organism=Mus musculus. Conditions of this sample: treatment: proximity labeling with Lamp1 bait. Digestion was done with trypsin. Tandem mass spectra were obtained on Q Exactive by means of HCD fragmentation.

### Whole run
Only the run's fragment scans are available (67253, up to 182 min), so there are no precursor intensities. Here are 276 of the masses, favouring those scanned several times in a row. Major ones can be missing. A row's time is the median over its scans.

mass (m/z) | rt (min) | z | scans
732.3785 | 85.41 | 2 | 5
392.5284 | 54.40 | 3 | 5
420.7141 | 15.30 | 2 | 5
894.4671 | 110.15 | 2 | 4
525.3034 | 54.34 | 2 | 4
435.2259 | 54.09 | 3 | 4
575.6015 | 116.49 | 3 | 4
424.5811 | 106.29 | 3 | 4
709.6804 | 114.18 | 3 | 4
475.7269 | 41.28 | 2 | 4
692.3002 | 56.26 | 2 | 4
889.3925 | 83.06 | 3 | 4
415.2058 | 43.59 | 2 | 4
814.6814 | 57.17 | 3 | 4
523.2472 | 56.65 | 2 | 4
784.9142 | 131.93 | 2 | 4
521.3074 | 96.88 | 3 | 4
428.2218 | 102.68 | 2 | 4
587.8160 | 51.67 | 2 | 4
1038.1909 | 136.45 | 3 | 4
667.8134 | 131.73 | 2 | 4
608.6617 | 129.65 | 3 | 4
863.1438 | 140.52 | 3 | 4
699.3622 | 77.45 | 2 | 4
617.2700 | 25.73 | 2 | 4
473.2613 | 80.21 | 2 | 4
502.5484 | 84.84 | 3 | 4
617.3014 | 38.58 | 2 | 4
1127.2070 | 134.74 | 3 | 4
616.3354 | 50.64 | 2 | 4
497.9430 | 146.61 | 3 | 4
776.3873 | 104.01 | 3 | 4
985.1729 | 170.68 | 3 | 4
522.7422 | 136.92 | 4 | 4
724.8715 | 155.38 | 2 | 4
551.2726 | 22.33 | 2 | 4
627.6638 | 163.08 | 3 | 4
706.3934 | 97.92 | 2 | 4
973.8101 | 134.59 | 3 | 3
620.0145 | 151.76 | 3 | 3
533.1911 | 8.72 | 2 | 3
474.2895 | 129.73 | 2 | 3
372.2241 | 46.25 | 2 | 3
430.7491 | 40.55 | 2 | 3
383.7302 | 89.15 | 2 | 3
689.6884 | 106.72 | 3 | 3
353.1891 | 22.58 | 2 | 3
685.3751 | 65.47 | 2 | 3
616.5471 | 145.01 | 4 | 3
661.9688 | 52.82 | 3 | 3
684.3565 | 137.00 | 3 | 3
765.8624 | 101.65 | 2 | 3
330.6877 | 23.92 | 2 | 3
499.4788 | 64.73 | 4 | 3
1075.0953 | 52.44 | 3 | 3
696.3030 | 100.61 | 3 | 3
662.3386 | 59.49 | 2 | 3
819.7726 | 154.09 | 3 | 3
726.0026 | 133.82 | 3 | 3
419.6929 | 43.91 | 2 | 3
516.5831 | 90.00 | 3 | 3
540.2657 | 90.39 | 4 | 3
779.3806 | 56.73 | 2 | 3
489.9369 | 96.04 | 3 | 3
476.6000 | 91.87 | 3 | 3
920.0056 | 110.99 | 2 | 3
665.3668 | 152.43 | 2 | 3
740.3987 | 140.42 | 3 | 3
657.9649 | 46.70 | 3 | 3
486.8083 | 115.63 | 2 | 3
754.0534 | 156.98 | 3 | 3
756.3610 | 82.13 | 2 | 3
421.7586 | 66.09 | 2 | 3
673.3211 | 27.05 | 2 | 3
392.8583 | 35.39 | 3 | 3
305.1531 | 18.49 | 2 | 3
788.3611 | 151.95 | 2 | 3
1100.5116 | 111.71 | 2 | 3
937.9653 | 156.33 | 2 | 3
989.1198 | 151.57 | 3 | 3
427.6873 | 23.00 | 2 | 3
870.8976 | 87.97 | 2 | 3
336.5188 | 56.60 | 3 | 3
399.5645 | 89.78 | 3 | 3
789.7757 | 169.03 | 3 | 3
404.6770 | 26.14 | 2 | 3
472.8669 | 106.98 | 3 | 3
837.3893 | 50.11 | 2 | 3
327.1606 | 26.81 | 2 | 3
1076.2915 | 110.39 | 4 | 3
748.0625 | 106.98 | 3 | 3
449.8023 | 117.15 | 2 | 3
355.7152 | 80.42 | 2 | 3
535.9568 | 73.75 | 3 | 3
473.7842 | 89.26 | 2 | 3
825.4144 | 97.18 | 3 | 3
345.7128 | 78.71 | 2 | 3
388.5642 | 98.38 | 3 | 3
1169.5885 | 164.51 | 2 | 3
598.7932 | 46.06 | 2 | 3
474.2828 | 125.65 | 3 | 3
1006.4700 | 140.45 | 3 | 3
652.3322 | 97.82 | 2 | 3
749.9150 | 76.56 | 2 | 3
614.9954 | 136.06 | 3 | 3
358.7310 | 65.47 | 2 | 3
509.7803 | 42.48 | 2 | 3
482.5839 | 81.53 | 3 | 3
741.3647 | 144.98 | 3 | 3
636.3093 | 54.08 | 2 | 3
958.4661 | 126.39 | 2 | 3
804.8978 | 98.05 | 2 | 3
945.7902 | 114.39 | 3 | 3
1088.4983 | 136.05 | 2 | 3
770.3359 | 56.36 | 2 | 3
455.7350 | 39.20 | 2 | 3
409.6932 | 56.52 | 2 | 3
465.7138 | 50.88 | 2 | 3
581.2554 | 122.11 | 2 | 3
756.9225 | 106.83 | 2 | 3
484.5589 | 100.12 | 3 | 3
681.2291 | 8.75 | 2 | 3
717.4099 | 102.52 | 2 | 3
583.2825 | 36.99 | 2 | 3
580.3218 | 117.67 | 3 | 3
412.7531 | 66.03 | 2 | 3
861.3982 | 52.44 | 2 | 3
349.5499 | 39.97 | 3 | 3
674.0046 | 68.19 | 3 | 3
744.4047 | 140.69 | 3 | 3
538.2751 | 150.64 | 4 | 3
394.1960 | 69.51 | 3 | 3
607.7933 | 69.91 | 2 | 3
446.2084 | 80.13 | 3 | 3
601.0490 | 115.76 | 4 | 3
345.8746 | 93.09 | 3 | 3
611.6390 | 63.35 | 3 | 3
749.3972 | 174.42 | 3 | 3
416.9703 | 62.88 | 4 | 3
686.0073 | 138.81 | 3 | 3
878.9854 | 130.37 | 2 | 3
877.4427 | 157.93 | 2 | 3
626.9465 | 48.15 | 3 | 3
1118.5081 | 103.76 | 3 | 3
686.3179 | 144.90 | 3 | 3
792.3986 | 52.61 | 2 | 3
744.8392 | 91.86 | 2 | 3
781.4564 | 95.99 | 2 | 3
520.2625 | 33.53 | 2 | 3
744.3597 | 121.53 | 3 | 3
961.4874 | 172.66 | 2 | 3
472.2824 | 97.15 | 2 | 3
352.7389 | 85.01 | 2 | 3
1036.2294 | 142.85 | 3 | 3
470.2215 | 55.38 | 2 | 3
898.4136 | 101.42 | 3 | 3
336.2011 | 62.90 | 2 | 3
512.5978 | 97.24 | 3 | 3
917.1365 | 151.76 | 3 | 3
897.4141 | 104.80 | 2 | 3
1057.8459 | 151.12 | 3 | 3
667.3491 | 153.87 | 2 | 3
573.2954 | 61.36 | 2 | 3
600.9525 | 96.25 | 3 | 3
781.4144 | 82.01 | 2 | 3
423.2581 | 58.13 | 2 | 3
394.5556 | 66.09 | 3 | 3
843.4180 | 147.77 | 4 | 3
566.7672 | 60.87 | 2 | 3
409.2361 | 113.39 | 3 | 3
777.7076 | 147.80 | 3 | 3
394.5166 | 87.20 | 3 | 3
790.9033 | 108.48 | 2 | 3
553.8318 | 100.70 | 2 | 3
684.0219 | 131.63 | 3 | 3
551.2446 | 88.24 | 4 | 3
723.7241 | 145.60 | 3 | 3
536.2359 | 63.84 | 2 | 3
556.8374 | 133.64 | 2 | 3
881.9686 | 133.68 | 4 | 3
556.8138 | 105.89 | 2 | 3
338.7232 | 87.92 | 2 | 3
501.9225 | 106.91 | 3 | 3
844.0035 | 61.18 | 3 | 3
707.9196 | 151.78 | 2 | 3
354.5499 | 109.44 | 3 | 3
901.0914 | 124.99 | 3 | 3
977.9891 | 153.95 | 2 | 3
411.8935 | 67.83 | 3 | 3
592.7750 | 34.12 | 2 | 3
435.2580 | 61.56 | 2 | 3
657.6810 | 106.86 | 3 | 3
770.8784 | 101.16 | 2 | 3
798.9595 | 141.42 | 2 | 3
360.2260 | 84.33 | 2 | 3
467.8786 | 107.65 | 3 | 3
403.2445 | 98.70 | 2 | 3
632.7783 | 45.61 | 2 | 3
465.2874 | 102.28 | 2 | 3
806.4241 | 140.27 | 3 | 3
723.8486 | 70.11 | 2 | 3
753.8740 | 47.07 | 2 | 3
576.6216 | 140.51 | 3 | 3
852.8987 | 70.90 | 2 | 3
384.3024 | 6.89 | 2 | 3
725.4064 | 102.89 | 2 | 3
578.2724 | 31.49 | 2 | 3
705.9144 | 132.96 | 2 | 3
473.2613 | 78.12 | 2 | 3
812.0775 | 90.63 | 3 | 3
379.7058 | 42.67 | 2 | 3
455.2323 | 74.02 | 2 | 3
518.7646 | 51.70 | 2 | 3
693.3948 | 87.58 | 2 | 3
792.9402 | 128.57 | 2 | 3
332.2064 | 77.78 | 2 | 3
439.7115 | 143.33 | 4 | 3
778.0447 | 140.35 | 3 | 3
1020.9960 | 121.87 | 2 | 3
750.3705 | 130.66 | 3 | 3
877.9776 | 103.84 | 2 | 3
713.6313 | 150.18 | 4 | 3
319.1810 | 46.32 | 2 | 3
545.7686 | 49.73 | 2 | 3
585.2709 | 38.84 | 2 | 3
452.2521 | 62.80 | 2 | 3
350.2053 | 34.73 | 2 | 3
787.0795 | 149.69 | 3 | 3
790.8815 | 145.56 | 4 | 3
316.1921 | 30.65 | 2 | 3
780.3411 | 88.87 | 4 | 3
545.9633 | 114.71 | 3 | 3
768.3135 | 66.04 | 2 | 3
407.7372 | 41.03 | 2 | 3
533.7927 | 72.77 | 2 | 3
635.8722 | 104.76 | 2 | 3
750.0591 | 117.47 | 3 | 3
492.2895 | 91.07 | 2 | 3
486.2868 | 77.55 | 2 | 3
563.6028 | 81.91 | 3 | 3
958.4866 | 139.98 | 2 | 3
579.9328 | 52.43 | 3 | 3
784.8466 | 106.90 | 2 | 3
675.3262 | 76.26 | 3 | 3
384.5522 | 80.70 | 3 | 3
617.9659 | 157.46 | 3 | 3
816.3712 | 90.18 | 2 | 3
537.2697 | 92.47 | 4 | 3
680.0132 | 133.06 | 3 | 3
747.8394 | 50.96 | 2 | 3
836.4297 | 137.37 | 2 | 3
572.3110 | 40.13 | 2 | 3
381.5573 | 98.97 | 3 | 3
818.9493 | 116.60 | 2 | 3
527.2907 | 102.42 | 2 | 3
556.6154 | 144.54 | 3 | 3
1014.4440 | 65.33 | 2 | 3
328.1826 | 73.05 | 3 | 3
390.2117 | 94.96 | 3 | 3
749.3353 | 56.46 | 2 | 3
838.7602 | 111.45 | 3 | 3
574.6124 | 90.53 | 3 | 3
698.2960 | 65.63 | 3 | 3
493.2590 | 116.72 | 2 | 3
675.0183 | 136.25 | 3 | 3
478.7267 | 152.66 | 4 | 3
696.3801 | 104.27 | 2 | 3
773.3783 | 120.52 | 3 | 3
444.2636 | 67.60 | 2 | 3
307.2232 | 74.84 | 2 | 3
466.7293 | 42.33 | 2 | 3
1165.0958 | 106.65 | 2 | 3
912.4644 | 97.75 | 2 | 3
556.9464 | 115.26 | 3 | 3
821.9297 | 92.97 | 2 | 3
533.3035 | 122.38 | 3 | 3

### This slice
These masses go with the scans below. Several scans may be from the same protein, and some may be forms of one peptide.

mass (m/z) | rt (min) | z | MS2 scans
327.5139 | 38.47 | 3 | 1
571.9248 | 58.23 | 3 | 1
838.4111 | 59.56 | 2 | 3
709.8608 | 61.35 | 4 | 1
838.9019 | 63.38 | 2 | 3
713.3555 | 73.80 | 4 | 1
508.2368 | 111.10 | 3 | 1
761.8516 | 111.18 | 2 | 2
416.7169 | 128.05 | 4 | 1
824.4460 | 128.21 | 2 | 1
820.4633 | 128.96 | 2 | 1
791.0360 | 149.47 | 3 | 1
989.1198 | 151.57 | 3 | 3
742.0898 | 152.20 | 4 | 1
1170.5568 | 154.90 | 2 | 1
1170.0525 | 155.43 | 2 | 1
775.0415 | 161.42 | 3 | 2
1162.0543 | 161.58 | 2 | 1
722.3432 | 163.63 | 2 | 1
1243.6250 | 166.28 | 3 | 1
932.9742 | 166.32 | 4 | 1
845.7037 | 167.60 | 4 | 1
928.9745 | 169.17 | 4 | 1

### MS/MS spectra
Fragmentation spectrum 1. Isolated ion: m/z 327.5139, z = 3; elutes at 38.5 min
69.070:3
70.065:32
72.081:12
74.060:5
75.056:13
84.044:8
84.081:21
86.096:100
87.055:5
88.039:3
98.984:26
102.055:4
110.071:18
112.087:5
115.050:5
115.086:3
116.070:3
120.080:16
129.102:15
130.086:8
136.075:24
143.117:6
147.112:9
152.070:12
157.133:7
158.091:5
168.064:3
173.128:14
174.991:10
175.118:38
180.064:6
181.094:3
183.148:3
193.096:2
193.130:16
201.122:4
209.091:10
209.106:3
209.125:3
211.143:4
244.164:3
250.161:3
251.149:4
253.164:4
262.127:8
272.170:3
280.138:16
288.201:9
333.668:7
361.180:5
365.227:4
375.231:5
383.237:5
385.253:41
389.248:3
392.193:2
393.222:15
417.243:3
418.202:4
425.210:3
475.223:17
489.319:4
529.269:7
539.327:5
Putative peptide: HAALLGGGQ(deam)R, probability 98%
Source protein: Propionyl-CoA carboxylase beta chain, mitochondrial (Pccb, Q99MN9)
Peak assignments:
175.118	y1+
361.180	y3+
181.094	y3++
418.202	y4+
475.223	y5+
280.138	b3+
393.222	b4+
158.091	y1-NH3+
262.127	b3-H2O+
365.227	a4+
86.096	imm. L/I
110.071	imm. H
112.087	imm. R-NH3

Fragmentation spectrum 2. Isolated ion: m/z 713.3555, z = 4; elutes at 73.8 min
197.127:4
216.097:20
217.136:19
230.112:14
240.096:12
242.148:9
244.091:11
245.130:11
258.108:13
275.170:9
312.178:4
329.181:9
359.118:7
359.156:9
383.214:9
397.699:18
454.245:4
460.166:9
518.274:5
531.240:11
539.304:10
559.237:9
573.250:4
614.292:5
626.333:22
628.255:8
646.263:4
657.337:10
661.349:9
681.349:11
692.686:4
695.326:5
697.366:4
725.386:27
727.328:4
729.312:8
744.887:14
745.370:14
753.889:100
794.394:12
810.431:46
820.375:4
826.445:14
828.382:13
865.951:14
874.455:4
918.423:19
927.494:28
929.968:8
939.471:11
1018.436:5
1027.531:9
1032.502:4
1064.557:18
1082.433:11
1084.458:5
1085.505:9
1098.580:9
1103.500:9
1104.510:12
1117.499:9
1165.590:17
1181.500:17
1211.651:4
Putative peptide: SVTNEDVTQEQLGGAK(fo)THTTVSGVAHR, probability 90%
Source protein: Propionyl-CoA carboxylase beta chain, mitochondrial (Pccb, Q99MN9)
Peak assignments:
312.178	y2+
383.214	y3+
539.304	y5+
626.333	y6+
826.445	y8+
927.494	y9+
1064.557	y10+
1165.590	y11+
661.349	y12++
725.386	y14++
753.889	y15++
810.431	y16++
874.455	y17++
531.240	b5+
646.263	b6+
1103.500	b10+
744.887	y15-H2O++
745.370	y15-NH3++
865.951	y17-NH3++
929.968	y18-H2O++
628.255	b6-H2O+
727.328	b7-H2O+
828.382	b8-H2O+
1104.510	b21-NH3++
216.097	internal TN
230.112	internal TQ
240.096	internal QE-H2O
242.148	internal QL
244.091	internal NE
258.108	internal QE
329.181	internal VTQ
359.118	internal NED
359.156	internal TQE
460.166	internal TNED

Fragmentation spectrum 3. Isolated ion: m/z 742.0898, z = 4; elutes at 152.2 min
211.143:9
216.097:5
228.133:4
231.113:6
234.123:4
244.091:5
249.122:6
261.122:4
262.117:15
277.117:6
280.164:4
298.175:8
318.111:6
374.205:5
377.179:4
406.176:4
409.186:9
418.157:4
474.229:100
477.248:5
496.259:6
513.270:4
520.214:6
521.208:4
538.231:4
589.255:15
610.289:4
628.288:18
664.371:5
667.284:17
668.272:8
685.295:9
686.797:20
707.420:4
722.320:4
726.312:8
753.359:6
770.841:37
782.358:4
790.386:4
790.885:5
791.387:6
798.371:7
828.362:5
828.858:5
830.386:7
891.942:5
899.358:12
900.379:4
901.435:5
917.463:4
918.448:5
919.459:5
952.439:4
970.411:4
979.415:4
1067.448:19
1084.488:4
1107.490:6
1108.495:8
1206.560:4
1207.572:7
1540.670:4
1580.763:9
Putative peptide: EFFNFLPLSSQDPAPIREC(triox)HDPSDR, probability 85%
Source protein: Propionyl-CoA carboxylase beta chain, mitochondrial (Pccb, Q99MN9)
Peak assignments:
377.179	y3+
474.229	y4+
589.255	y5+
726.312	y6+
686.797	y11++
722.320	y12++
1540.670	y13+
770.841	y13++
828.362	y14++
979.415	y17++
1084.488	y19++
277.117	b2+
538.231	b4+
685.295	b5+
798.371	b6+
970.411	y17-H2O++
406.176	b3-H2O+
520.214	b4-H2O+
521.208	b4-NH3+
667.284	b5-H2O+
668.272	b5-NH3+
249.122	a2+
211.143	internal LP
216.097	internal SQ
234.123	internal FN-CO
244.091	internal QD
262.117	internal FN
280.164	internal PLS-H2O
298.175	internal PLS
409.186	internal FFN
418.157	internal SSQD
628.288	internal PLSSQD
664.371	internal PAPIRE
828.858	y14++ isotope

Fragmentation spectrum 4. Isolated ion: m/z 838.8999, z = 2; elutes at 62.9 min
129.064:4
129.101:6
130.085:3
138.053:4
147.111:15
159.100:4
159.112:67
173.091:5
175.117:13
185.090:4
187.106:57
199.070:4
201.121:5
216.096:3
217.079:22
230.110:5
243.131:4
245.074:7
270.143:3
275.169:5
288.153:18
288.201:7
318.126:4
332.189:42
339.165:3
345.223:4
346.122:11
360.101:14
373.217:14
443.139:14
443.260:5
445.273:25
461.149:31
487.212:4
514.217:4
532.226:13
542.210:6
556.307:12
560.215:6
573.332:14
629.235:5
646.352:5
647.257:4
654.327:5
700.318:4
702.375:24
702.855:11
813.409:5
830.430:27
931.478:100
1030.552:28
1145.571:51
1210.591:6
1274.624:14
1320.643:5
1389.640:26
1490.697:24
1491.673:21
Putative peptide: SVTN(deam)EDVTQEQLGGAK, probability 99%
Source protein: Propionyl-CoA carboxylase beta chain, mitochondrial (Pccb, Q99MN9)
Peak assignments:
147.111	y1+
275.169	y3+
332.189	y4+
445.273	y5+
573.332	y6+
702.375	y7+
830.430	y8+
931.478	y9+
1030.552	y10+
1145.571	y11+
1274.624	y12+
1389.640	y13+
1490.697	y14+
187.106	b2+
288.153	b3+
532.226	b5+
647.257	b6+
129.101	y1-H2O+
130.085	y1-NH3+
201.121	y2-NH3+
556.307	y6-NH3+
813.409	y8-NH3+
270.143	b3-H2O+
514.217	b5-H2O+
629.235	b6-H2O+
159.112	a2+
129.064	internal GA
199.070	internal TN(deam)-H2O
217.079	internal TN(deam)
230.110	internal TQ
245.074	internal N(deam)E
346.122	internal TN(deam)E
360.101	internal N(deam)ED
461.149	internal TN(deam)ED
487.212	internal TQEQ

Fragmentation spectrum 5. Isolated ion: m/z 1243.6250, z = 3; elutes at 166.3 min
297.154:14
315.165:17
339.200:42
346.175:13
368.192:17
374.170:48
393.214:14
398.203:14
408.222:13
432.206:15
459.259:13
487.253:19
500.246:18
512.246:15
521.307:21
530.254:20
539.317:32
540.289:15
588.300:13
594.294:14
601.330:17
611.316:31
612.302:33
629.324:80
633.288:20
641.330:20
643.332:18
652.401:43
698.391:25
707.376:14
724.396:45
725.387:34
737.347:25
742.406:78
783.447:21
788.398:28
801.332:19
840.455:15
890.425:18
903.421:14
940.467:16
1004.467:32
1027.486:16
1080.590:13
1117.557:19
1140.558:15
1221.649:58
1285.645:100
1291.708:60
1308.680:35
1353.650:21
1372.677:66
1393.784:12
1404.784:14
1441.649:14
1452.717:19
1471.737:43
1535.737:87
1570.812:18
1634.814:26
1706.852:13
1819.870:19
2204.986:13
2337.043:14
Putative peptide: NVTASGVIPQISLIMGPC(cam)AGGAVYSPALTDFTFM(ox)VK, probability 99%
Source protein: Propionyl-CoA carboxylase beta chain, mitochondrial (Pccb, Q99MN9)
Peak assignments:
393.214	y3+
540.289	y4+
641.330	y5+
788.398	y6+
903.421	y7+
1004.467	y8+
1117.557	y9+
1285.645	y11+
643.332	y11++
1372.677	y12+
1535.737	y13+
1634.814	y14+
1819.870	y17+
315.165	b3+
530.254	b6+
629.324	b7+
742.406	b8+
1080.590	b11+
940.467	y8-CH4SO+
1221.649	y11-CH4SO+
1308.680	y12-CH4SO+
1471.737	y13-CH4SO+
1570.812	y14-CH4SO+
297.154	b3-H2O+
368.192	b4-H2O+
512.246	b6-H2O+
611.316	b7-H2O+
612.302	b7-NH3+
724.396	b8-H2O+
725.387	b8-NH3+
601.330	a7+
339.200	internal IPQ
539.317	internal PQISL
652.401	internal PQISLI

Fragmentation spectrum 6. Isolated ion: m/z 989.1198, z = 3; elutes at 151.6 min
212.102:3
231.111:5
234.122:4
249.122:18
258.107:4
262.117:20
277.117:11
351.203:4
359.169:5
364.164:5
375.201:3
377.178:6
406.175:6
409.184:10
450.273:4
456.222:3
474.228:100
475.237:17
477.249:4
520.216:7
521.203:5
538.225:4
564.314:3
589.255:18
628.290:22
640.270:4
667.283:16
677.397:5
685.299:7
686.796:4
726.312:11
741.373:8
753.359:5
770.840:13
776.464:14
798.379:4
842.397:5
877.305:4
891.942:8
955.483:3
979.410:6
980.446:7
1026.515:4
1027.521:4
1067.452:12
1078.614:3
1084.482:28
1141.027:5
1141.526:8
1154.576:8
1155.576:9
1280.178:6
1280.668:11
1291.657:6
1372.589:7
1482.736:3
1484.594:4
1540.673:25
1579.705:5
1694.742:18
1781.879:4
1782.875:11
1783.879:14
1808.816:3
The same neutral mass as scan 3, in a different charge state. The peaks in common include that scan's y4+, y5+, y6+, y11++, y13+, y13++, y17++ and y19++.
Putative peptide: EFFNFLPLSSQDPAPIREC(triox)HDPSDR, probability 90%
Source protein: Propionyl-CoA carboxylase beta chain, mitochondrial (Pccb, Q99MN9)
Peak assignments:
377.178	y3+
474.228	y4+
589.255	y5+
726.312	y6+
877.305	y7+
1372.589	y11+
686.796	y11++
1540.673	y13+
770.840	y13++
979.410	y17++
1084.482	y19++
1141.027	y20++
277.117	b2+
538.225	b4+
685.299	b5+
798.379	b6+
359.169	y3-H2O+
456.222	y4-H2O+
406.175	b3-H2O+
520.216	b4-H2O+
521.203	b4-NH3+
667.283	b5-H2O+
249.122	a2+
234.122	internal FN-CO
262.117	internal FN
375.201	internal NFL
409.184	internal FFN
628.290	internal PLSSQD
1141.526	y20++ isotope

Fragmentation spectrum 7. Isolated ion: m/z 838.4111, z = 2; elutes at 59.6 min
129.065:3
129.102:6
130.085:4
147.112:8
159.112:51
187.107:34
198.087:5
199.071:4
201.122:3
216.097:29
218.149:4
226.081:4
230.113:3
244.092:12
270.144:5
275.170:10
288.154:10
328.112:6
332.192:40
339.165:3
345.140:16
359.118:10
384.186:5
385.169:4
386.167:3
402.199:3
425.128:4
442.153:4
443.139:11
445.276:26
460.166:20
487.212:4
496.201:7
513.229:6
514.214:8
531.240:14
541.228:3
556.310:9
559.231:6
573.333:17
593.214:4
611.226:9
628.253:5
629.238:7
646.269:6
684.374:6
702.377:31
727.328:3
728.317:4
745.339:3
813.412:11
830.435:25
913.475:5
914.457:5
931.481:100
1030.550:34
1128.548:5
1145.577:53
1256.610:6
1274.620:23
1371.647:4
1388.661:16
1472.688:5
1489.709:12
Against scan 4, this peptide measures about 0.98 Da lighter. Shared peaks include that scan's y5+, y6+, y7+, y8+, y9+, y10+, y11+ and y12+. Shifted by that mass: scan 4's b5+ to 531.240, b6+ to 646.269, y13+ to 1388.661, y14+ to 1489.709.
Putative peptide: SVTNEDVTQEQLGGAK, probability 99%
Source protein: Propionyl-CoA carboxylase beta chain, mitochondrial (Pccb, Q99MN9)
Peak assignments:
147.112	y1+
218.149	y2+
275.170	y3+
332.192	y4+
445.276	y5+
573.333	y6+
702.377	y7+
830.435	y8+
931.481	y9+
1030.550	y10+
1145.577	y11+
1274.620	y12+
1388.661	y13+
1489.709	y14+
187.107	b2+
288.154	b3+
402.199	b4+
531.240	b5+
646.269	b6+
745.339	b7+
129.102	y1-H2O+
130.085	y1-NH3+
201.122	y2-NH3+
556.310	y6-NH3+
813.412	y8-NH3+
913.475	y9-H2O+
914.457	y9-NH3+
1128.548	y11-NH3+
1256.610	y12-H2O+
1371.647	y13-NH3+
1472.688	y14-NH3+
270.144	b3-H2O+
384.186	b4-H2O+
385.169	b4-NH3+
513.229	b5-H2O+
514.214	b5-NH3+
628.253	b6-H2O+
629.238	b6-NH3+
727.328	b7-H2O+
159.112	a2+
129.065	internal GA
198.087	internal TN-H2O
216.097	internal TN
226.081	internal NE-H2O
230.113	internal TQ
244.092	internal NE
345.140	internal TNE
359.118	internal NED
386.167	internal QEQ
460.166	internal TNED
487.212	internal TQEQ

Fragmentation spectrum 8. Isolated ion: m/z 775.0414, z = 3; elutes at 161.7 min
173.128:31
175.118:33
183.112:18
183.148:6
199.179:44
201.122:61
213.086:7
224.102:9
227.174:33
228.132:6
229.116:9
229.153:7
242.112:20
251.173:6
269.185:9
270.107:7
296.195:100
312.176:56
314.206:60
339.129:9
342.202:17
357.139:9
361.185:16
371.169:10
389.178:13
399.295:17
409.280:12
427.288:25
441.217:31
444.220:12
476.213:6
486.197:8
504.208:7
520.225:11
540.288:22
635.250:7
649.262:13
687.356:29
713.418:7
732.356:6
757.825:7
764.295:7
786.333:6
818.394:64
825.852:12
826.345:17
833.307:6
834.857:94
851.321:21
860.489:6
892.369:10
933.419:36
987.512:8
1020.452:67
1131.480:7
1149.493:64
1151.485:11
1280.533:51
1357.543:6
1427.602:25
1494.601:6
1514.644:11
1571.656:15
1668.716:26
Putative peptide: ISLLLDPGSFMESDMFVEHR, probability 99%
Source protein: Propionyl-CoA carboxylase beta chain, mitochondrial (Pccb, Q99MN9)
Peak assignments:
175.118	y1+
312.176	y2+
441.217	y3+
540.288	y4+
687.356	y5+
818.394	y6+
933.419	y7+
1020.452	y8+
1149.493	y9+
1280.533	y10+
1427.602	y11+
1514.644	y12+
757.825	y12++
1571.656	y13+
786.333	y13++
1668.716	y14+
834.857	y14++
892.369	y15++
201.122	b2+
314.206	b3+
427.288	b4+
1131.480	y9-H2O+
825.852	y14-H2O++
826.345	y14-NH3++
183.112	b2-H2O+
296.195	b3-H2O+
409.280	b4-H2O+
173.128	a2+
399.295	a4+
199.179	internal LL-CO
213.086	internal DP
224.102	internal PGS-H2O
227.174	internal LL
229.116	internal LD
242.112	internal PGS
270.107	internal DPG
342.202	internal LLD
357.139	internal DPGS
389.178	internal PGSF
649.262	internal PGSFME

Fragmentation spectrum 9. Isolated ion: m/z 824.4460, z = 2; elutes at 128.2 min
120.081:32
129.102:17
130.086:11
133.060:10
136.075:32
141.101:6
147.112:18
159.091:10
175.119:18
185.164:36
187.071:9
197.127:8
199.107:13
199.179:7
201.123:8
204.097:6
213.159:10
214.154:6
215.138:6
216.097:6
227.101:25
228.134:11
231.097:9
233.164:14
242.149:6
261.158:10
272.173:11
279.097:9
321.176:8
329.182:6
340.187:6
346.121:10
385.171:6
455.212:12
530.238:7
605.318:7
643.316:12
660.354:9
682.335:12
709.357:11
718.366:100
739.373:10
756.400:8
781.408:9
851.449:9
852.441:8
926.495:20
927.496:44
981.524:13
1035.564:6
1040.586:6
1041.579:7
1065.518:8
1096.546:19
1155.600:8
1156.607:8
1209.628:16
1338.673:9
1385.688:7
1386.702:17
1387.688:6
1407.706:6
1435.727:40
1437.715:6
Putative peptide: LVPELDTVVPLESSK, carrying a sodium ion in place of a proton (+21.982 Da) at an undetermined site, probability 90%
Source protein: Propionyl-CoA carboxylase beta chain, mitochondrial (Pccb, Q99MN9)
Peak assignments:
147.112	y1+
321.176	y3+
682.335	y6+
781.408	y7+
981.524	y9+
1096.546	y10+
1209.628	y11+
605.318	y11++
1338.673	y12+
1435.727	y13+
718.366	y13++
213.159	b2+
129.102	y1-H2O+
130.086	y1-NH3+
709.357	y13-H2O++
185.164	a2+
340.187	internal PEL
455.212	internal PELD

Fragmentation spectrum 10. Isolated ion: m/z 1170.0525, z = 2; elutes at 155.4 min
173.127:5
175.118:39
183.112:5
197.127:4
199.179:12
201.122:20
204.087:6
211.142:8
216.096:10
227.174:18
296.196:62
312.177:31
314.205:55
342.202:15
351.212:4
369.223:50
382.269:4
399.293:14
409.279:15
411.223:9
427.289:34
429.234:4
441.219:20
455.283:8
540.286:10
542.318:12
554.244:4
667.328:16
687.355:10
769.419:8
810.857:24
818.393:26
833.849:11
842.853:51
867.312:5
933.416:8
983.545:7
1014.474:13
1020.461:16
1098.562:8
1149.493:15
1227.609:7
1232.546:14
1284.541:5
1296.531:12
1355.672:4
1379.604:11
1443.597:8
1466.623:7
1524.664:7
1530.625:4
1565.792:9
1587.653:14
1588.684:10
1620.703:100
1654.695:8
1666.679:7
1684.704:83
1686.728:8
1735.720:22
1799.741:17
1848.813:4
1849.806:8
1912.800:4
Relative to scan 8, the neutral mass is about 15.99 Da heavier. The peaks in common include scan 8's y2+, y3+, y4+, y5+, y6+, y7+, y8+ and y9+. Moved by the same mass: scan 8's y10+ to 1296.531, y11+ to 1443.597, y12+ to 1530.625, y13+ to 1587.653, y14+ to 1684.704.
Putative peptide: ISLLLDPGSFM(ox)ESDMFVEHR, probability 99%
Source protein: Propionyl-CoA carboxylase beta chain, mitochondrial (Pccb, Q99MN9)
Peak assignments:
175.118	y1+
312.177	y2+
441.219	y3+
540.286	y4+
687.355	y5+
818.393	y6+
933.416	y7+
1020.461	y8+
1149.493	y9+
1296.531	y10+
1443.597	y11+
1530.625	y12+
1587.653	y13+
1684.704	y14+
842.853	y14++
1799.741	y15+
1912.800	y16+
201.122	b2+
314.205	b3+
427.289	b4+
1379.604	y11-CH4SO+
1466.623	y12-CH4SO+
1620.703	y14-CH4SO+
1666.679	y14-H2O+
810.857	y14-CH4SO++
833.849	y14-H2O++
1735.720	y15-CH4SO+
1848.813	y16-CH4SO+
183.112	b2-H2O+
296.196	b3-H2O+
409.279	b4-H2O+
173.127	a2+
399.293	a4+
199.179	internal LL-CO
227.174	internal LL
342.202	internal LLD
455.283	internal LLLD
1849.806	y16-CH4SO+ isotope

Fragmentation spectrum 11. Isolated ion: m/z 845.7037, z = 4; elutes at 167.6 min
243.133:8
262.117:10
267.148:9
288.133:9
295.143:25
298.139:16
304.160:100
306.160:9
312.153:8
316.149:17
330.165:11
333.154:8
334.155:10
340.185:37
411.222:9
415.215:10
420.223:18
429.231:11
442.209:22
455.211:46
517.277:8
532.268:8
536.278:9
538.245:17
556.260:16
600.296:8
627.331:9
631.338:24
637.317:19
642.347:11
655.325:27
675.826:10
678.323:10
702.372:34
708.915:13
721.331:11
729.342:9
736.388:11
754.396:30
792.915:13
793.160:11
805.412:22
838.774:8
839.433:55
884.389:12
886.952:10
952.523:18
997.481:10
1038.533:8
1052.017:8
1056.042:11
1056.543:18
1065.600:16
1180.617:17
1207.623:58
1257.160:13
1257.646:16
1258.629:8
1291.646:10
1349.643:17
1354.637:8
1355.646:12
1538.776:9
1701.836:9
Putative peptide: LVPELDTVVPLESSKAYNMLDIIHAVIDER, probability 90%
Source protein: Propionyl-CoA carboxylase beta chain, mitochondrial (Pccb, Q99MN9)
Peak assignments:
304.160	y2+
532.268	y4+
631.338	y5+
702.372	y6+
839.433	y7+
420.223	y7++
952.523	y8+
1065.600	y9+
1180.617	y10+
1538.776	y13+
1701.836	y14+
886.952	y15++
1207.623	y21++
805.412	y21+++
1257.160	y22++
1056.543	y28+++
411.222	y7-H2O++
243.133	internal EL
298.139	internal DTV-H2O
312.153	internal LDT-H2O
316.149	internal DTV
330.165	internal LDT
340.185	internal PEL
415.215	internal DTVV
429.231	internal LDTV
455.211	internal PELD
556.260	internal PELDT
642.347	internal PLESSK
655.325	internal PELDTV
Further peaks fit a co-eluting peptide: NFAALLGYSIEPIM(ox)LYQDMTAR [z=3] - b2+ 262.117, b3+ 333.154, b5+ 517.277, y6+ 721.331, y7+ 884.389, y11+ 1354.637

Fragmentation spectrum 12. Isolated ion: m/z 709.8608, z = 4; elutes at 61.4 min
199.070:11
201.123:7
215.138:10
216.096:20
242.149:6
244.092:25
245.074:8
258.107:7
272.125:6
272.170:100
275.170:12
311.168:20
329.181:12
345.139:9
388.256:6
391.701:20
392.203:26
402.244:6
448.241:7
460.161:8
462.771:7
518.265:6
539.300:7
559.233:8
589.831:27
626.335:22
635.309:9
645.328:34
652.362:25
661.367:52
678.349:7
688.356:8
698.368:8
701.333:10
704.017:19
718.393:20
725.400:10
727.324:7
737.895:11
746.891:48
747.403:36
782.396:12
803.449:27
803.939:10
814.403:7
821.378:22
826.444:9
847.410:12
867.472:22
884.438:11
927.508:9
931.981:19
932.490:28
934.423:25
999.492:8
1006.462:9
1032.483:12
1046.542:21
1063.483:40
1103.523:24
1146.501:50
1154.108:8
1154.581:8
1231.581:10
Putative peptide: SVTNEDVTQEQLGGAK(me)THTTVSGVAHR, probability 35%
Source protein: Propionyl-CoA carboxylase beta chain, mitochondrial (Pccb, Q99MN9), if the peptide is right
Peak assignments:
539.300	y5+
626.335	y6+
725.400	y7+
826.444	y8+
927.508	y9+
718.393	y14++
746.891	y15++
803.449	y16++
867.472	y17++
931.981	y18++
1046.542	y20++
737.895	y15-H2O++
727.324	b7-H2O+
311.168	internal VTQ-H2O
329.181	internal VTQ
345.139	internal TNE
932.490	y18++ isotope

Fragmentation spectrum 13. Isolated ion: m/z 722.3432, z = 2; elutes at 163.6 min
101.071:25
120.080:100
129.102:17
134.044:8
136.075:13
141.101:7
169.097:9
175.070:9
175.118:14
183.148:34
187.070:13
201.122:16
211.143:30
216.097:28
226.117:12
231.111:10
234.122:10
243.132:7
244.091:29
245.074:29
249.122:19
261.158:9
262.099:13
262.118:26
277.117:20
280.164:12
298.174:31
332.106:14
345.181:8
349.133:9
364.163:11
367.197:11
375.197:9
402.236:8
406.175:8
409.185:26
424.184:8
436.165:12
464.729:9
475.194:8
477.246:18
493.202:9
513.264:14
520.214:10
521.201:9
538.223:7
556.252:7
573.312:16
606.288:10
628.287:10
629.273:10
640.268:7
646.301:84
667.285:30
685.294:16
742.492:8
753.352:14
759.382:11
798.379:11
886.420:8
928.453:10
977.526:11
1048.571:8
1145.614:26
Relative to scan 3, this peptide measures about 1521.66 Da lighter. Recurring here: that scan's b2+, b4+, b5+ and b6+.
Putative peptide: EFFNFLPLSSQD, probability 99%
Source protein: Propionyl-CoA carboxylase beta chain, mitochondrial (Pccb, Q99MN9)
Peak assignments:
134.044	y1+
262.099	y2+
349.133	y3+
436.165	y4+
646.301	y6+
759.382	y7+
277.117	b2+
424.184	b3+
538.223	b4+
685.294	b5+
798.379	b6+
244.091	y2-H2O+
245.074	y2-NH3+
332.106	y3-NH3+
628.287	y6-H2O+
629.273	y6-NH3+
406.175	b3-H2O+
520.214	b4-H2O+
521.201	b4-NH3+
667.285	b5-H2O+
249.122	a2+
175.070	internal SS
183.148	internal LP-CO
201.122	internal LS
211.143	internal LP
216.097	internal SQ
234.122	internal FN-CO
261.158	internal FL
262.118	internal FN
280.164	internal PLS-H2O
298.174	internal PLS
409.185	internal FFN
513.264	internal PLSSQ
556.252	internal FFNF
101.071	imm. Q
120.080	imm. F

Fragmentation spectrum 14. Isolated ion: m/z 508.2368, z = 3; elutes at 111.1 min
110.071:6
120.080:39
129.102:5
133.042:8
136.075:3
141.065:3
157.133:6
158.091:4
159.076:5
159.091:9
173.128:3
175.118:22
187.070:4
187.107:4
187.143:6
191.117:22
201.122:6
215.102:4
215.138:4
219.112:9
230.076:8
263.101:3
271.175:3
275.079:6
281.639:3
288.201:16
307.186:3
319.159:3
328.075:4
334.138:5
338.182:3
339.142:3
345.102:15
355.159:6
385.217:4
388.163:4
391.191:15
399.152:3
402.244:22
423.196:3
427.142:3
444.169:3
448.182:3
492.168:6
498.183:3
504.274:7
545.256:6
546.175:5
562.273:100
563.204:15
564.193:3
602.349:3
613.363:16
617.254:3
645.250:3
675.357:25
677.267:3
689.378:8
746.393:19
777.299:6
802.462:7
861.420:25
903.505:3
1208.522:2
Putative peptide: AFDNDVDALC(cam)NLR, probability 99%
Source protein: Propionyl-CoA carboxylase beta chain, mitochondrial (Pccb, Q99MN9)
Peak assignments:
175.118	y1+
288.201	y2+
402.244	y3+
562.273	y4+
281.639	y4++
675.357	y5+
338.182	y5++
746.393	y6+
861.420	y7+
219.112	b2+
334.138	b3+
448.182	b4+
563.204	b5+
777.299	b7+
158.091	y1-NH3+
271.175	y2-NH3+
385.217	y3-NH3+
546.175	b5-NH3+
645.250	b6-NH3+
191.117	a2+
159.076	internal DA-CO
187.070	internal DA
187.107	internal DV-CO
215.102	internal DV
230.076	internal DN
263.101	internal FD
275.079	internal C(cam)N
345.102	internal DND
388.163	internal LC(cam)N
444.169	internal DNDV
492.168	internal FDND
120.080	imm. F
133.042	imm. C(cam)

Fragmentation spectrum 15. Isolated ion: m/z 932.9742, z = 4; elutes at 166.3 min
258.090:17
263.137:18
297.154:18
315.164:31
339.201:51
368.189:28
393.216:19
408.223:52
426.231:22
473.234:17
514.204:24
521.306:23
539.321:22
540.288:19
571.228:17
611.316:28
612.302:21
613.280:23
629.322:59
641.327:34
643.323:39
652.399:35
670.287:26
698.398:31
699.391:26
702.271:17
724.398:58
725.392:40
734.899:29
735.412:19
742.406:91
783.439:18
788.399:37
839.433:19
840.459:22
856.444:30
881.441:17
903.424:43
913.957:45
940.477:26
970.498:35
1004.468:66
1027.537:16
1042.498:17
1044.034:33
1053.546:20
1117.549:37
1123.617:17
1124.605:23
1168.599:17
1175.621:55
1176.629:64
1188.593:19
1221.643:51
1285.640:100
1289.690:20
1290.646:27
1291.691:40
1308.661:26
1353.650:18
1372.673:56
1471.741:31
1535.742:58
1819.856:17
The same neutral mass as scan 5, in a different charge state and at about the same time. Shared peaks include scan 5's y6+, y7+, y8+, y9+, y11+, y11++, y12+ and y13+.
Putative peptide: NVTASGVIPQISLIMGPC(cam)AGGAVYSPALTDFTFM(ox)VK, probability 90%
Source protein: Propionyl-CoA carboxylase beta chain, mitochondrial (Pccb, Q99MN9)
Peak assignments:
393.216	y3+
540.288	y4+
641.327	y5+
788.399	y6+
903.424	y7+
1004.468	y8+
1117.549	y9+
1188.593	y10+
1285.640	y11+
643.323	y11++
1372.673	y12+
1535.742	y13+
315.164	b3+
473.234	b5+
629.322	b7+
742.406	b8+
940.477	y8-CH4SO+
1221.643	y11-CH4SO+
1471.741	y13-CH4SO+
297.154	b3-H2O+
368.189	b4-H2O+
611.316	b7-H2O+
612.302	b7-NH3+
724.398	b8-H2O+
258.090	internal PC(cam)
263.137	internal VY
339.201	internal IPQ
426.231	internal PQIS
514.204	internal PC(cam)AGGA
652.399	internal PQISLI

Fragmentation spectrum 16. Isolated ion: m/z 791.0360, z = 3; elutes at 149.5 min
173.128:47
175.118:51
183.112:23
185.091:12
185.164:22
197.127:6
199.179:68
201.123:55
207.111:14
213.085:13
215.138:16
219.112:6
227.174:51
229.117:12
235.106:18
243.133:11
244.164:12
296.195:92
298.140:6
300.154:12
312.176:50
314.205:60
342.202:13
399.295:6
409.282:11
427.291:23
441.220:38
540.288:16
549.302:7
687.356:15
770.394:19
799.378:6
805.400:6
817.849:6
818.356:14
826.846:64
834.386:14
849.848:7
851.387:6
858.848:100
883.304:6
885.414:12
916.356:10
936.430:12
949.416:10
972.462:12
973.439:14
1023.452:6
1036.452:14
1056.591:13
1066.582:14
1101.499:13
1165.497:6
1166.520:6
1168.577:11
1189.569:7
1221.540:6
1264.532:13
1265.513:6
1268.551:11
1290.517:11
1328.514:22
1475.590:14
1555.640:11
Against scan 10, this peptide measures about 32.00 Da heavier. Shared peaks include that scan's b2+, b3+, b4+, y1+, y2+, y3+, y4+ and y5+. Moved by the same mass, divided by the ion's charge: that scan's y10+ to 1328.514, y11+ to 1475.590, y14++ to 858.848.
Putative peptide: ISLLLDPGSFM(diox)ESDM(ox)FVEHR, probability 90%
Source protein: Propionyl-CoA carboxylase beta chain, mitochondrial (Pccb, Q99MN9)
Peak assignments:
175.118	y1+
312.176	y2+
441.220	y3+
540.288	y4+
687.356	y5+
834.386	y6+
949.416	y7+
1036.452	y8+
1165.497	y9+
1328.514	y10+
1475.590	y11+
858.848	y14++
916.356	y15++
201.123	b2+
314.205	b3+
427.291	b4+
770.394	y6-CH4SO+
885.414	y7-CH4SO+
1101.499	y9-CH4SO+
1555.640	y13-CH4SO+
826.846	y14-CH4SO++
849.848	y14-H2O++
183.112	b2-H2O+
296.195	b3-H2O+
409.282	b4-H2O+
173.128	a2+
399.295	a4+
185.091	internal DP-CO
199.179	internal LL-CO
207.111	internal SF-CO
213.085	internal DP
227.174	internal LL
229.117	internal LD
235.106	internal SF
342.202	internal LLD

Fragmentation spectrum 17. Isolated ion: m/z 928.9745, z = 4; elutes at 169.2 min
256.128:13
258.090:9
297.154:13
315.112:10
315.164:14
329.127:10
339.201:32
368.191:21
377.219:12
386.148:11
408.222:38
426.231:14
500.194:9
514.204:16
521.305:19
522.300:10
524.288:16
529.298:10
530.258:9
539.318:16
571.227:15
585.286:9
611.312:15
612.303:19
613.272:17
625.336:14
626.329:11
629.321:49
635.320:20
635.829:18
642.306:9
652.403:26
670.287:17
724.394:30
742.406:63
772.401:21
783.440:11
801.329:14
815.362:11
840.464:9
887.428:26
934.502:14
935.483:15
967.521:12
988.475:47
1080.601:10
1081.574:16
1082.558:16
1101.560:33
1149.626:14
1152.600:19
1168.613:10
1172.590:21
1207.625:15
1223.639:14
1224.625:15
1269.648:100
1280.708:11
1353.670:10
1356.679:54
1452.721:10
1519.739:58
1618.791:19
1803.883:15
Against scan 5, the neutral mass is about 15.98 Da lighter. Shared peaks include scan 5's b3+, b6+, b7+, b8+ and b11+. Shifted by that mass: scan 5's y5+ to 625.336, y6+ to 772.401, y7+ to 887.428, y8+ to 988.475, y9+ to 1101.560.
Putative peptide: NVTASGVIPQISLIMGPC(cam)AGGAVYSPALTDFTFMVK, probability 99%
Source protein: Propionyl-CoA carboxylase beta chain, mitochondrial (Pccb, Q99MN9)
Peak assignments:
377.219	y3+
524.288	y4+
625.336	y5+
772.401	y6+
887.428	y7+
988.475	y8+
1101.560	y9+
1172.590	y10+
1269.648	y11+
635.320	y11++
1356.679	y12+
1519.739	y13+
1618.791	y14+
1803.883	y17+
315.164	b3+
530.258	b6+
629.321	b7+
742.406	b8+
967.521	b10+
1080.601	b11+
1280.708	b13+
626.329	y11-H2O++
297.154	b3-H2O+
368.191	b4-H2O+
611.312	b7-H2O+
612.303	b7-NH3+
724.394	b8-H2O+
1149.626	b12-H2O+
256.128	internal SPA
258.090	internal PC(cam)
315.112	internal GPC(cam)
329.127	internal PC(cam)A
339.201	internal IPQ
386.148	internal GPC(cam)A
426.231	internal PQIS
514.204	internal PC(cam)AGGA
539.318	internal PQISL
652.403	internal PQISLI

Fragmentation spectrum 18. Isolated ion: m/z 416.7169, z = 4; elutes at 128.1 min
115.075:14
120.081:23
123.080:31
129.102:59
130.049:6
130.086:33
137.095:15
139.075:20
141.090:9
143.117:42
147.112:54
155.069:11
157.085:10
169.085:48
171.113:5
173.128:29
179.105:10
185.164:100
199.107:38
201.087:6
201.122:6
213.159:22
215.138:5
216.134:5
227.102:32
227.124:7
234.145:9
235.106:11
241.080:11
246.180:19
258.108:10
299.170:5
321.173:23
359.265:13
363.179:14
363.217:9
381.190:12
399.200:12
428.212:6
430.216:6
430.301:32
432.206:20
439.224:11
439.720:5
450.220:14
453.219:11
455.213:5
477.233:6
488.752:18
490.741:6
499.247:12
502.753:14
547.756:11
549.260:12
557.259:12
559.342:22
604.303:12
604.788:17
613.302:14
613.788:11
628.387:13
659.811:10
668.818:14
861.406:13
Putative peptide: LVPELDTVVPLESSK with a calcium ion in place of two protons (+37.947 Da); the site is not settled, probability 40%
Source protein: Propionyl-CoA carboxylase beta chain, mitochondrial (Pccb, Q99MN9), if the peptide is right
Peak assignments:
147.112	y1+
234.145	y2+
321.173	y3+
450.220	y4+
613.302	y11++
213.159	b2+
129.102	y1-H2O+
130.086	y1-NH3+
216.134	y2-H2O+
432.206	y4-H2O+
547.756	y10-H2O++
604.303	y11-H2O++
604.788	y11-NH3++
668.818	y12-H2O++
185.164	a2+

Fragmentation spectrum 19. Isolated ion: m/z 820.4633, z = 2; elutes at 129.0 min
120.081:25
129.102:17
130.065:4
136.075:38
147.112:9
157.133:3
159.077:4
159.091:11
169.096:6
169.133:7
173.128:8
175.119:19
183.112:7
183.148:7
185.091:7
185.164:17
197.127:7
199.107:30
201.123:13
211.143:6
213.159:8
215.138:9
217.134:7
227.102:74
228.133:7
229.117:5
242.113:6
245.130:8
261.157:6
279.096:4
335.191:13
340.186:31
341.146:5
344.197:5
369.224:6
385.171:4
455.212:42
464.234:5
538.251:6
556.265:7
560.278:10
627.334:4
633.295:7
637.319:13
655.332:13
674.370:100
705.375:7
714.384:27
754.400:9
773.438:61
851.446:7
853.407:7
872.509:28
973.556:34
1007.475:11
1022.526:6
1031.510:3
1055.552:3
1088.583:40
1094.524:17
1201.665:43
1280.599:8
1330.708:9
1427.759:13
Putative peptide: no confident match

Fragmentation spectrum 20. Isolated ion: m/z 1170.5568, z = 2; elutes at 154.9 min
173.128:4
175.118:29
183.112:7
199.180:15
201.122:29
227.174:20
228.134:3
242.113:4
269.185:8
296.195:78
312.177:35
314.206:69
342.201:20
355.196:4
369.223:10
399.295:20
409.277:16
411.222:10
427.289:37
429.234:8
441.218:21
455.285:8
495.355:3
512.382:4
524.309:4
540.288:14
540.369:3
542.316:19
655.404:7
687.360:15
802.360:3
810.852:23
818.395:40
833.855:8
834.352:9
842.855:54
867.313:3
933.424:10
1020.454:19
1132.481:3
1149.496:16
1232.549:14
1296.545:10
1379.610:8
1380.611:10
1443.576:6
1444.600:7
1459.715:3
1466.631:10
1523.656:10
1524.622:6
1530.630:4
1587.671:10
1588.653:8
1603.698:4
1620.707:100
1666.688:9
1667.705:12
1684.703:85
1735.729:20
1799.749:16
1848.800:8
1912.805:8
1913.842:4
Putative peptide: ISLLLDPGSFM(ox)ESDMFVEHR isolated at M+1, probability 99%
Source protein: Propionyl-CoA carboxylase beta chain, mitochondrial (Pccb, Q99MN9)
Peak assignments:
175.118	y1+
312.177	y2+
441.218	y3+
540.288	y4+
687.360	y5+
818.395	y6+
933.424	y7+
1020.454	y8+
1149.496	y9+
1530.630	y12+
1684.703	y14+
842.855	y14++
1799.749	y15+
1912.805	y16+
201.122	b2+
314.206	b3+
427.289	b4+
540.369	b5+
655.404	b6+
1132.481	y9-NH3+
1466.631	y12-CH4SO+
1523.656	y13-CH4SO+
1620.707	y14-CH4SO+
1666.688	y14-H2O+
810.852	y14-CH4SO++
833.855	y14-H2O++
834.352	y14-NH3++
1735.729	y15-CH4SO+
183.112	b2-H2O+
296.195	b3-H2O+
409.277	b4-H2O+
173.128	a2+
399.295	a4+
512.382	a5+
199.180	internal LL-CO
227.174	internal LL
242.113	internal PGS
342.201	internal LLD
455.285	internal LLLD
1667.705	y14-H2O+ isotope

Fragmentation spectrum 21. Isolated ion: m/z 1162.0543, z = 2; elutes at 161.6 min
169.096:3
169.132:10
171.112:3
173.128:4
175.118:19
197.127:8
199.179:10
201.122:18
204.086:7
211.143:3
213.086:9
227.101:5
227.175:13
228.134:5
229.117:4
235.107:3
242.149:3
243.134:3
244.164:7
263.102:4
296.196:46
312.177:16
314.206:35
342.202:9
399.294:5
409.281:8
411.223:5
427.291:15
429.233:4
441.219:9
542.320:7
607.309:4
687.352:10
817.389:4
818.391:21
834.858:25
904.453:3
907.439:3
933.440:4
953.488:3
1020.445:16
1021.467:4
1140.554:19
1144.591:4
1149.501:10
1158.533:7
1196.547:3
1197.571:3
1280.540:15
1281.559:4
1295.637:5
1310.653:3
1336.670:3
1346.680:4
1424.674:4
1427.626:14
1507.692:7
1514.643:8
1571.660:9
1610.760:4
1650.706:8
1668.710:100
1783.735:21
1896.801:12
The same neutral mass as scan 8, at another charge and at about the same time. Recurring here: scan 8's y8+, y9+, y10+, y11+, y12+, y13+, y14+ and y14++.
Putative peptide: ISLLLDPGSFMESDMFVEHR, probability 99%
Source protein: Propionyl-CoA carboxylase beta chain, mitochondrial (Pccb, Q99MN9)
Peak assignments:
175.118	y1+
312.177	y2+
441.219	y3+
687.352	y5+
818.391	y6+
1020.445	y8+
1149.501	y9+
1280.540	y10+
1427.626	y11+
1514.643	y12+
1571.660	y13+
1668.710	y14+
834.858	y14++
1783.735	y15+
1896.801	y16+
201.122	b2+
314.206	b3+
427.291	b4+
1650.706	y14-H2O+
296.196	b3-H2O+
409.281	b4-H2O+
173.128	a2+
399.294	a4+
199.179	internal LL-CO
213.086	internal DP
227.175	internal LL
229.117	internal LD
235.107	internal SF
342.202	internal LLD

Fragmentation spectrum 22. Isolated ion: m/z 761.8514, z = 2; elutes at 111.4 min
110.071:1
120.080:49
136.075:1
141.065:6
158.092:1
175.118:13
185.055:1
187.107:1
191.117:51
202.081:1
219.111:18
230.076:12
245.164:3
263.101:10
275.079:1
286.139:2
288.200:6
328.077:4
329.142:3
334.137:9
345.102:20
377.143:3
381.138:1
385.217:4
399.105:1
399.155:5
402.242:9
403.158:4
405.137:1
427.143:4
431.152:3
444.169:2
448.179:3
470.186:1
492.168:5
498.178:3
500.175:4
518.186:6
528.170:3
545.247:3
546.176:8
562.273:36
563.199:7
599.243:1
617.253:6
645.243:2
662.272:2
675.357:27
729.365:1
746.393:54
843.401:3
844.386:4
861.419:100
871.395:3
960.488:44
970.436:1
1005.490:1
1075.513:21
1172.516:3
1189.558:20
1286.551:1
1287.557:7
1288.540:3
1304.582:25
The same neutral mass as scan 14, in a different charge state and at about the same time. The peaks in common include that scan's b4+, y1+, y2+, y3+, y4+, y5+, y6+ and y7+.
Putative peptide: AFDNDVDALC(cam)NLR, probability 99%
Source protein: Propionyl-CoA carboxylase beta chain, mitochondrial (Pccb, Q99MN9)
Peak assignments:
175.118	y1+
288.200	y2+
402.242	y3+
562.273	y4+
675.357	y5+
746.393	y6+
861.419	y7+
960.488	y8+
1075.513	y9+
1189.558	y10+
1304.582	y11+
219.111	b2+
334.137	b3+
448.179	b4+
662.272	b6+
158.092	y1-NH3+
385.217	y3-NH3+
545.247	y4-NH3+
729.365	y6-NH3+
843.401	y7-H2O+
844.386	y7-NH3+
1287.557	y11-NH3+
431.152	b4-NH3+
546.176	b5-NH3+
645.243	b6-NH3+
191.117	a2+
202.081	internal DN-CO
230.076	internal DN
263.101	internal FD
275.079	internal C(cam)N
286.139	internal VDA
329.142	internal NDV
345.102	internal DND
377.143	internal FDN
444.169	internal DNDV
492.168	internal FDND
120.080	imm. F

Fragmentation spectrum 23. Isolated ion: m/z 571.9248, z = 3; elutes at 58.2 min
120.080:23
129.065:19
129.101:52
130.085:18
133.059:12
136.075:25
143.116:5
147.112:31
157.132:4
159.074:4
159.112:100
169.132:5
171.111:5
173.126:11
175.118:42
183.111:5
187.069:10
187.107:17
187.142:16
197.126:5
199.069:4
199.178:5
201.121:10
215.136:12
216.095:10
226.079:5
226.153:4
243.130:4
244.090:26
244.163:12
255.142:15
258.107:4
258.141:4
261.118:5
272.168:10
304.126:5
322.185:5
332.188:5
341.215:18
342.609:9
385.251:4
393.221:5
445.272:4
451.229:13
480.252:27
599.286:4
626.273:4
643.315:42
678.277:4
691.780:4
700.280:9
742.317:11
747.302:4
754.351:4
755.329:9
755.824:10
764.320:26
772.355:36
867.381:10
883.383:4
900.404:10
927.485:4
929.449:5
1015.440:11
Putative peptide: SVTNEDVTQEQLGGAK, carrying a calcium ion in place of two protons (+37.947 Da) at an undetermined site, probability 40%
Source protein: Propionyl-CoA carboxylase beta chain, mitochondrial (Pccb, Q99MN9), if the peptide is right
Peak assignments:
147.112	y1+
332.188	y4+
445.272	y5+
764.320	y14++
187.107	b2+
129.101	y1-H2O+
130.085	y1-NH3+
201.121	y2-NH3+
258.141	y3-NH3+
755.329	y14-H2O++
755.824	y14-NH3++
159.112	a2+

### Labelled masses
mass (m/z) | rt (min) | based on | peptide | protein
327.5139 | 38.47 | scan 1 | HAALLGGGQ(deam)R | Pccb
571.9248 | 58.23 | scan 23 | SVTNEDVTQEQLGGAK with a calcium ion in place of two protons (+37.947 Da) (unlocalised) (only a guess) | Pccb, if the peptide is right
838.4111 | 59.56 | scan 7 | SVTNEDVTQEQLGGAK | Pccb
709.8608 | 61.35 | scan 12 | SVTNEDVTQEQLGGAK(me)THTTVSGVAHR (only a guess) | Pccb, if the peptide is right
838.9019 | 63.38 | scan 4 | SVTN(deam)EDVTQEQLGGAK | Pccb
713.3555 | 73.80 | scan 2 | SVTNEDVTQEQLGGAK(fo)THTTVSGVAHR | Pccb
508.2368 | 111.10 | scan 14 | AFDNDVDALC(cam)NLR | Pccb
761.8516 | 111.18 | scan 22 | AFDNDVDALC(cam)NLR | Pccb
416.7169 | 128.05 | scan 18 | LVPELDTVVPLESSK, carrying a calcium ion in place of two protons (+37.947 Da) at an undetermined site (only a guess) | Pccb, if the peptide is right
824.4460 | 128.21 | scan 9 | LVPELDTVVPLESSK and a sodium ion in place of a proton (+21.982 Da), position not fixed by the fragments | Pccb
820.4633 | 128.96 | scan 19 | not assigned | -
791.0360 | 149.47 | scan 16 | ISLLLDPGSFM(diox)ESDM(ox)FVEHR | Pccb
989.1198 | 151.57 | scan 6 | EFFNFLPLSSQDPAPIREC(triox)HDPSDR | Pccb
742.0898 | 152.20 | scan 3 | EFFNFLPLSSQDPAPIREC(triox)HDPSDR | Pccb
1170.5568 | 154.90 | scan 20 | ISLLLDPGSFM(ox)ESDMFVEHR isolated at M+1 | Pccb
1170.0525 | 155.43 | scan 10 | ISLLLDPGSFM(ox)ESDMFVEHR | Pccb
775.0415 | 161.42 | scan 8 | ISLLLDPGSFMESDMFVEHR | Pccb
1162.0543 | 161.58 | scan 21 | ISLLLDPGSFMESDMFVEHR | Pccb
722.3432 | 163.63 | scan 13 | EFFNFLPLSSQD | Pccb
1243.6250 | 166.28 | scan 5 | NVTASGVIPQISLIMGPC(cam)AGGAVYSPALTDFTFM(ox)VK | Pccb
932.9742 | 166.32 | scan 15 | NVTASGVIPQISLIMGPC(cam)AGGAVYSPALTDFTFM(ox)VK | Pccb
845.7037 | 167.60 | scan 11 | LVPELDTVVPLESSKAYNMLDIIHAVIDER | Pccb
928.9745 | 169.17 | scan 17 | NVTASGVIPQISLIMGPC(cam)AGGAVYSPALTDFTFMVK | Pccb

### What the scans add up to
- Scans 1, 2, 3, 4, 5, 6, 7, 8, 9, 10, 11, 13, 14, 15, 16, 17, 20, 21 and 22: 10 peptides of Propionyl-CoA carboxylase beta chain, mitochondrial (Pccb, Q99MN9). These scans cover residues 46-55, 72-91, 185-220 and 235-329 of its 541 residues. Scans 12, 18 and 23 may belong here too.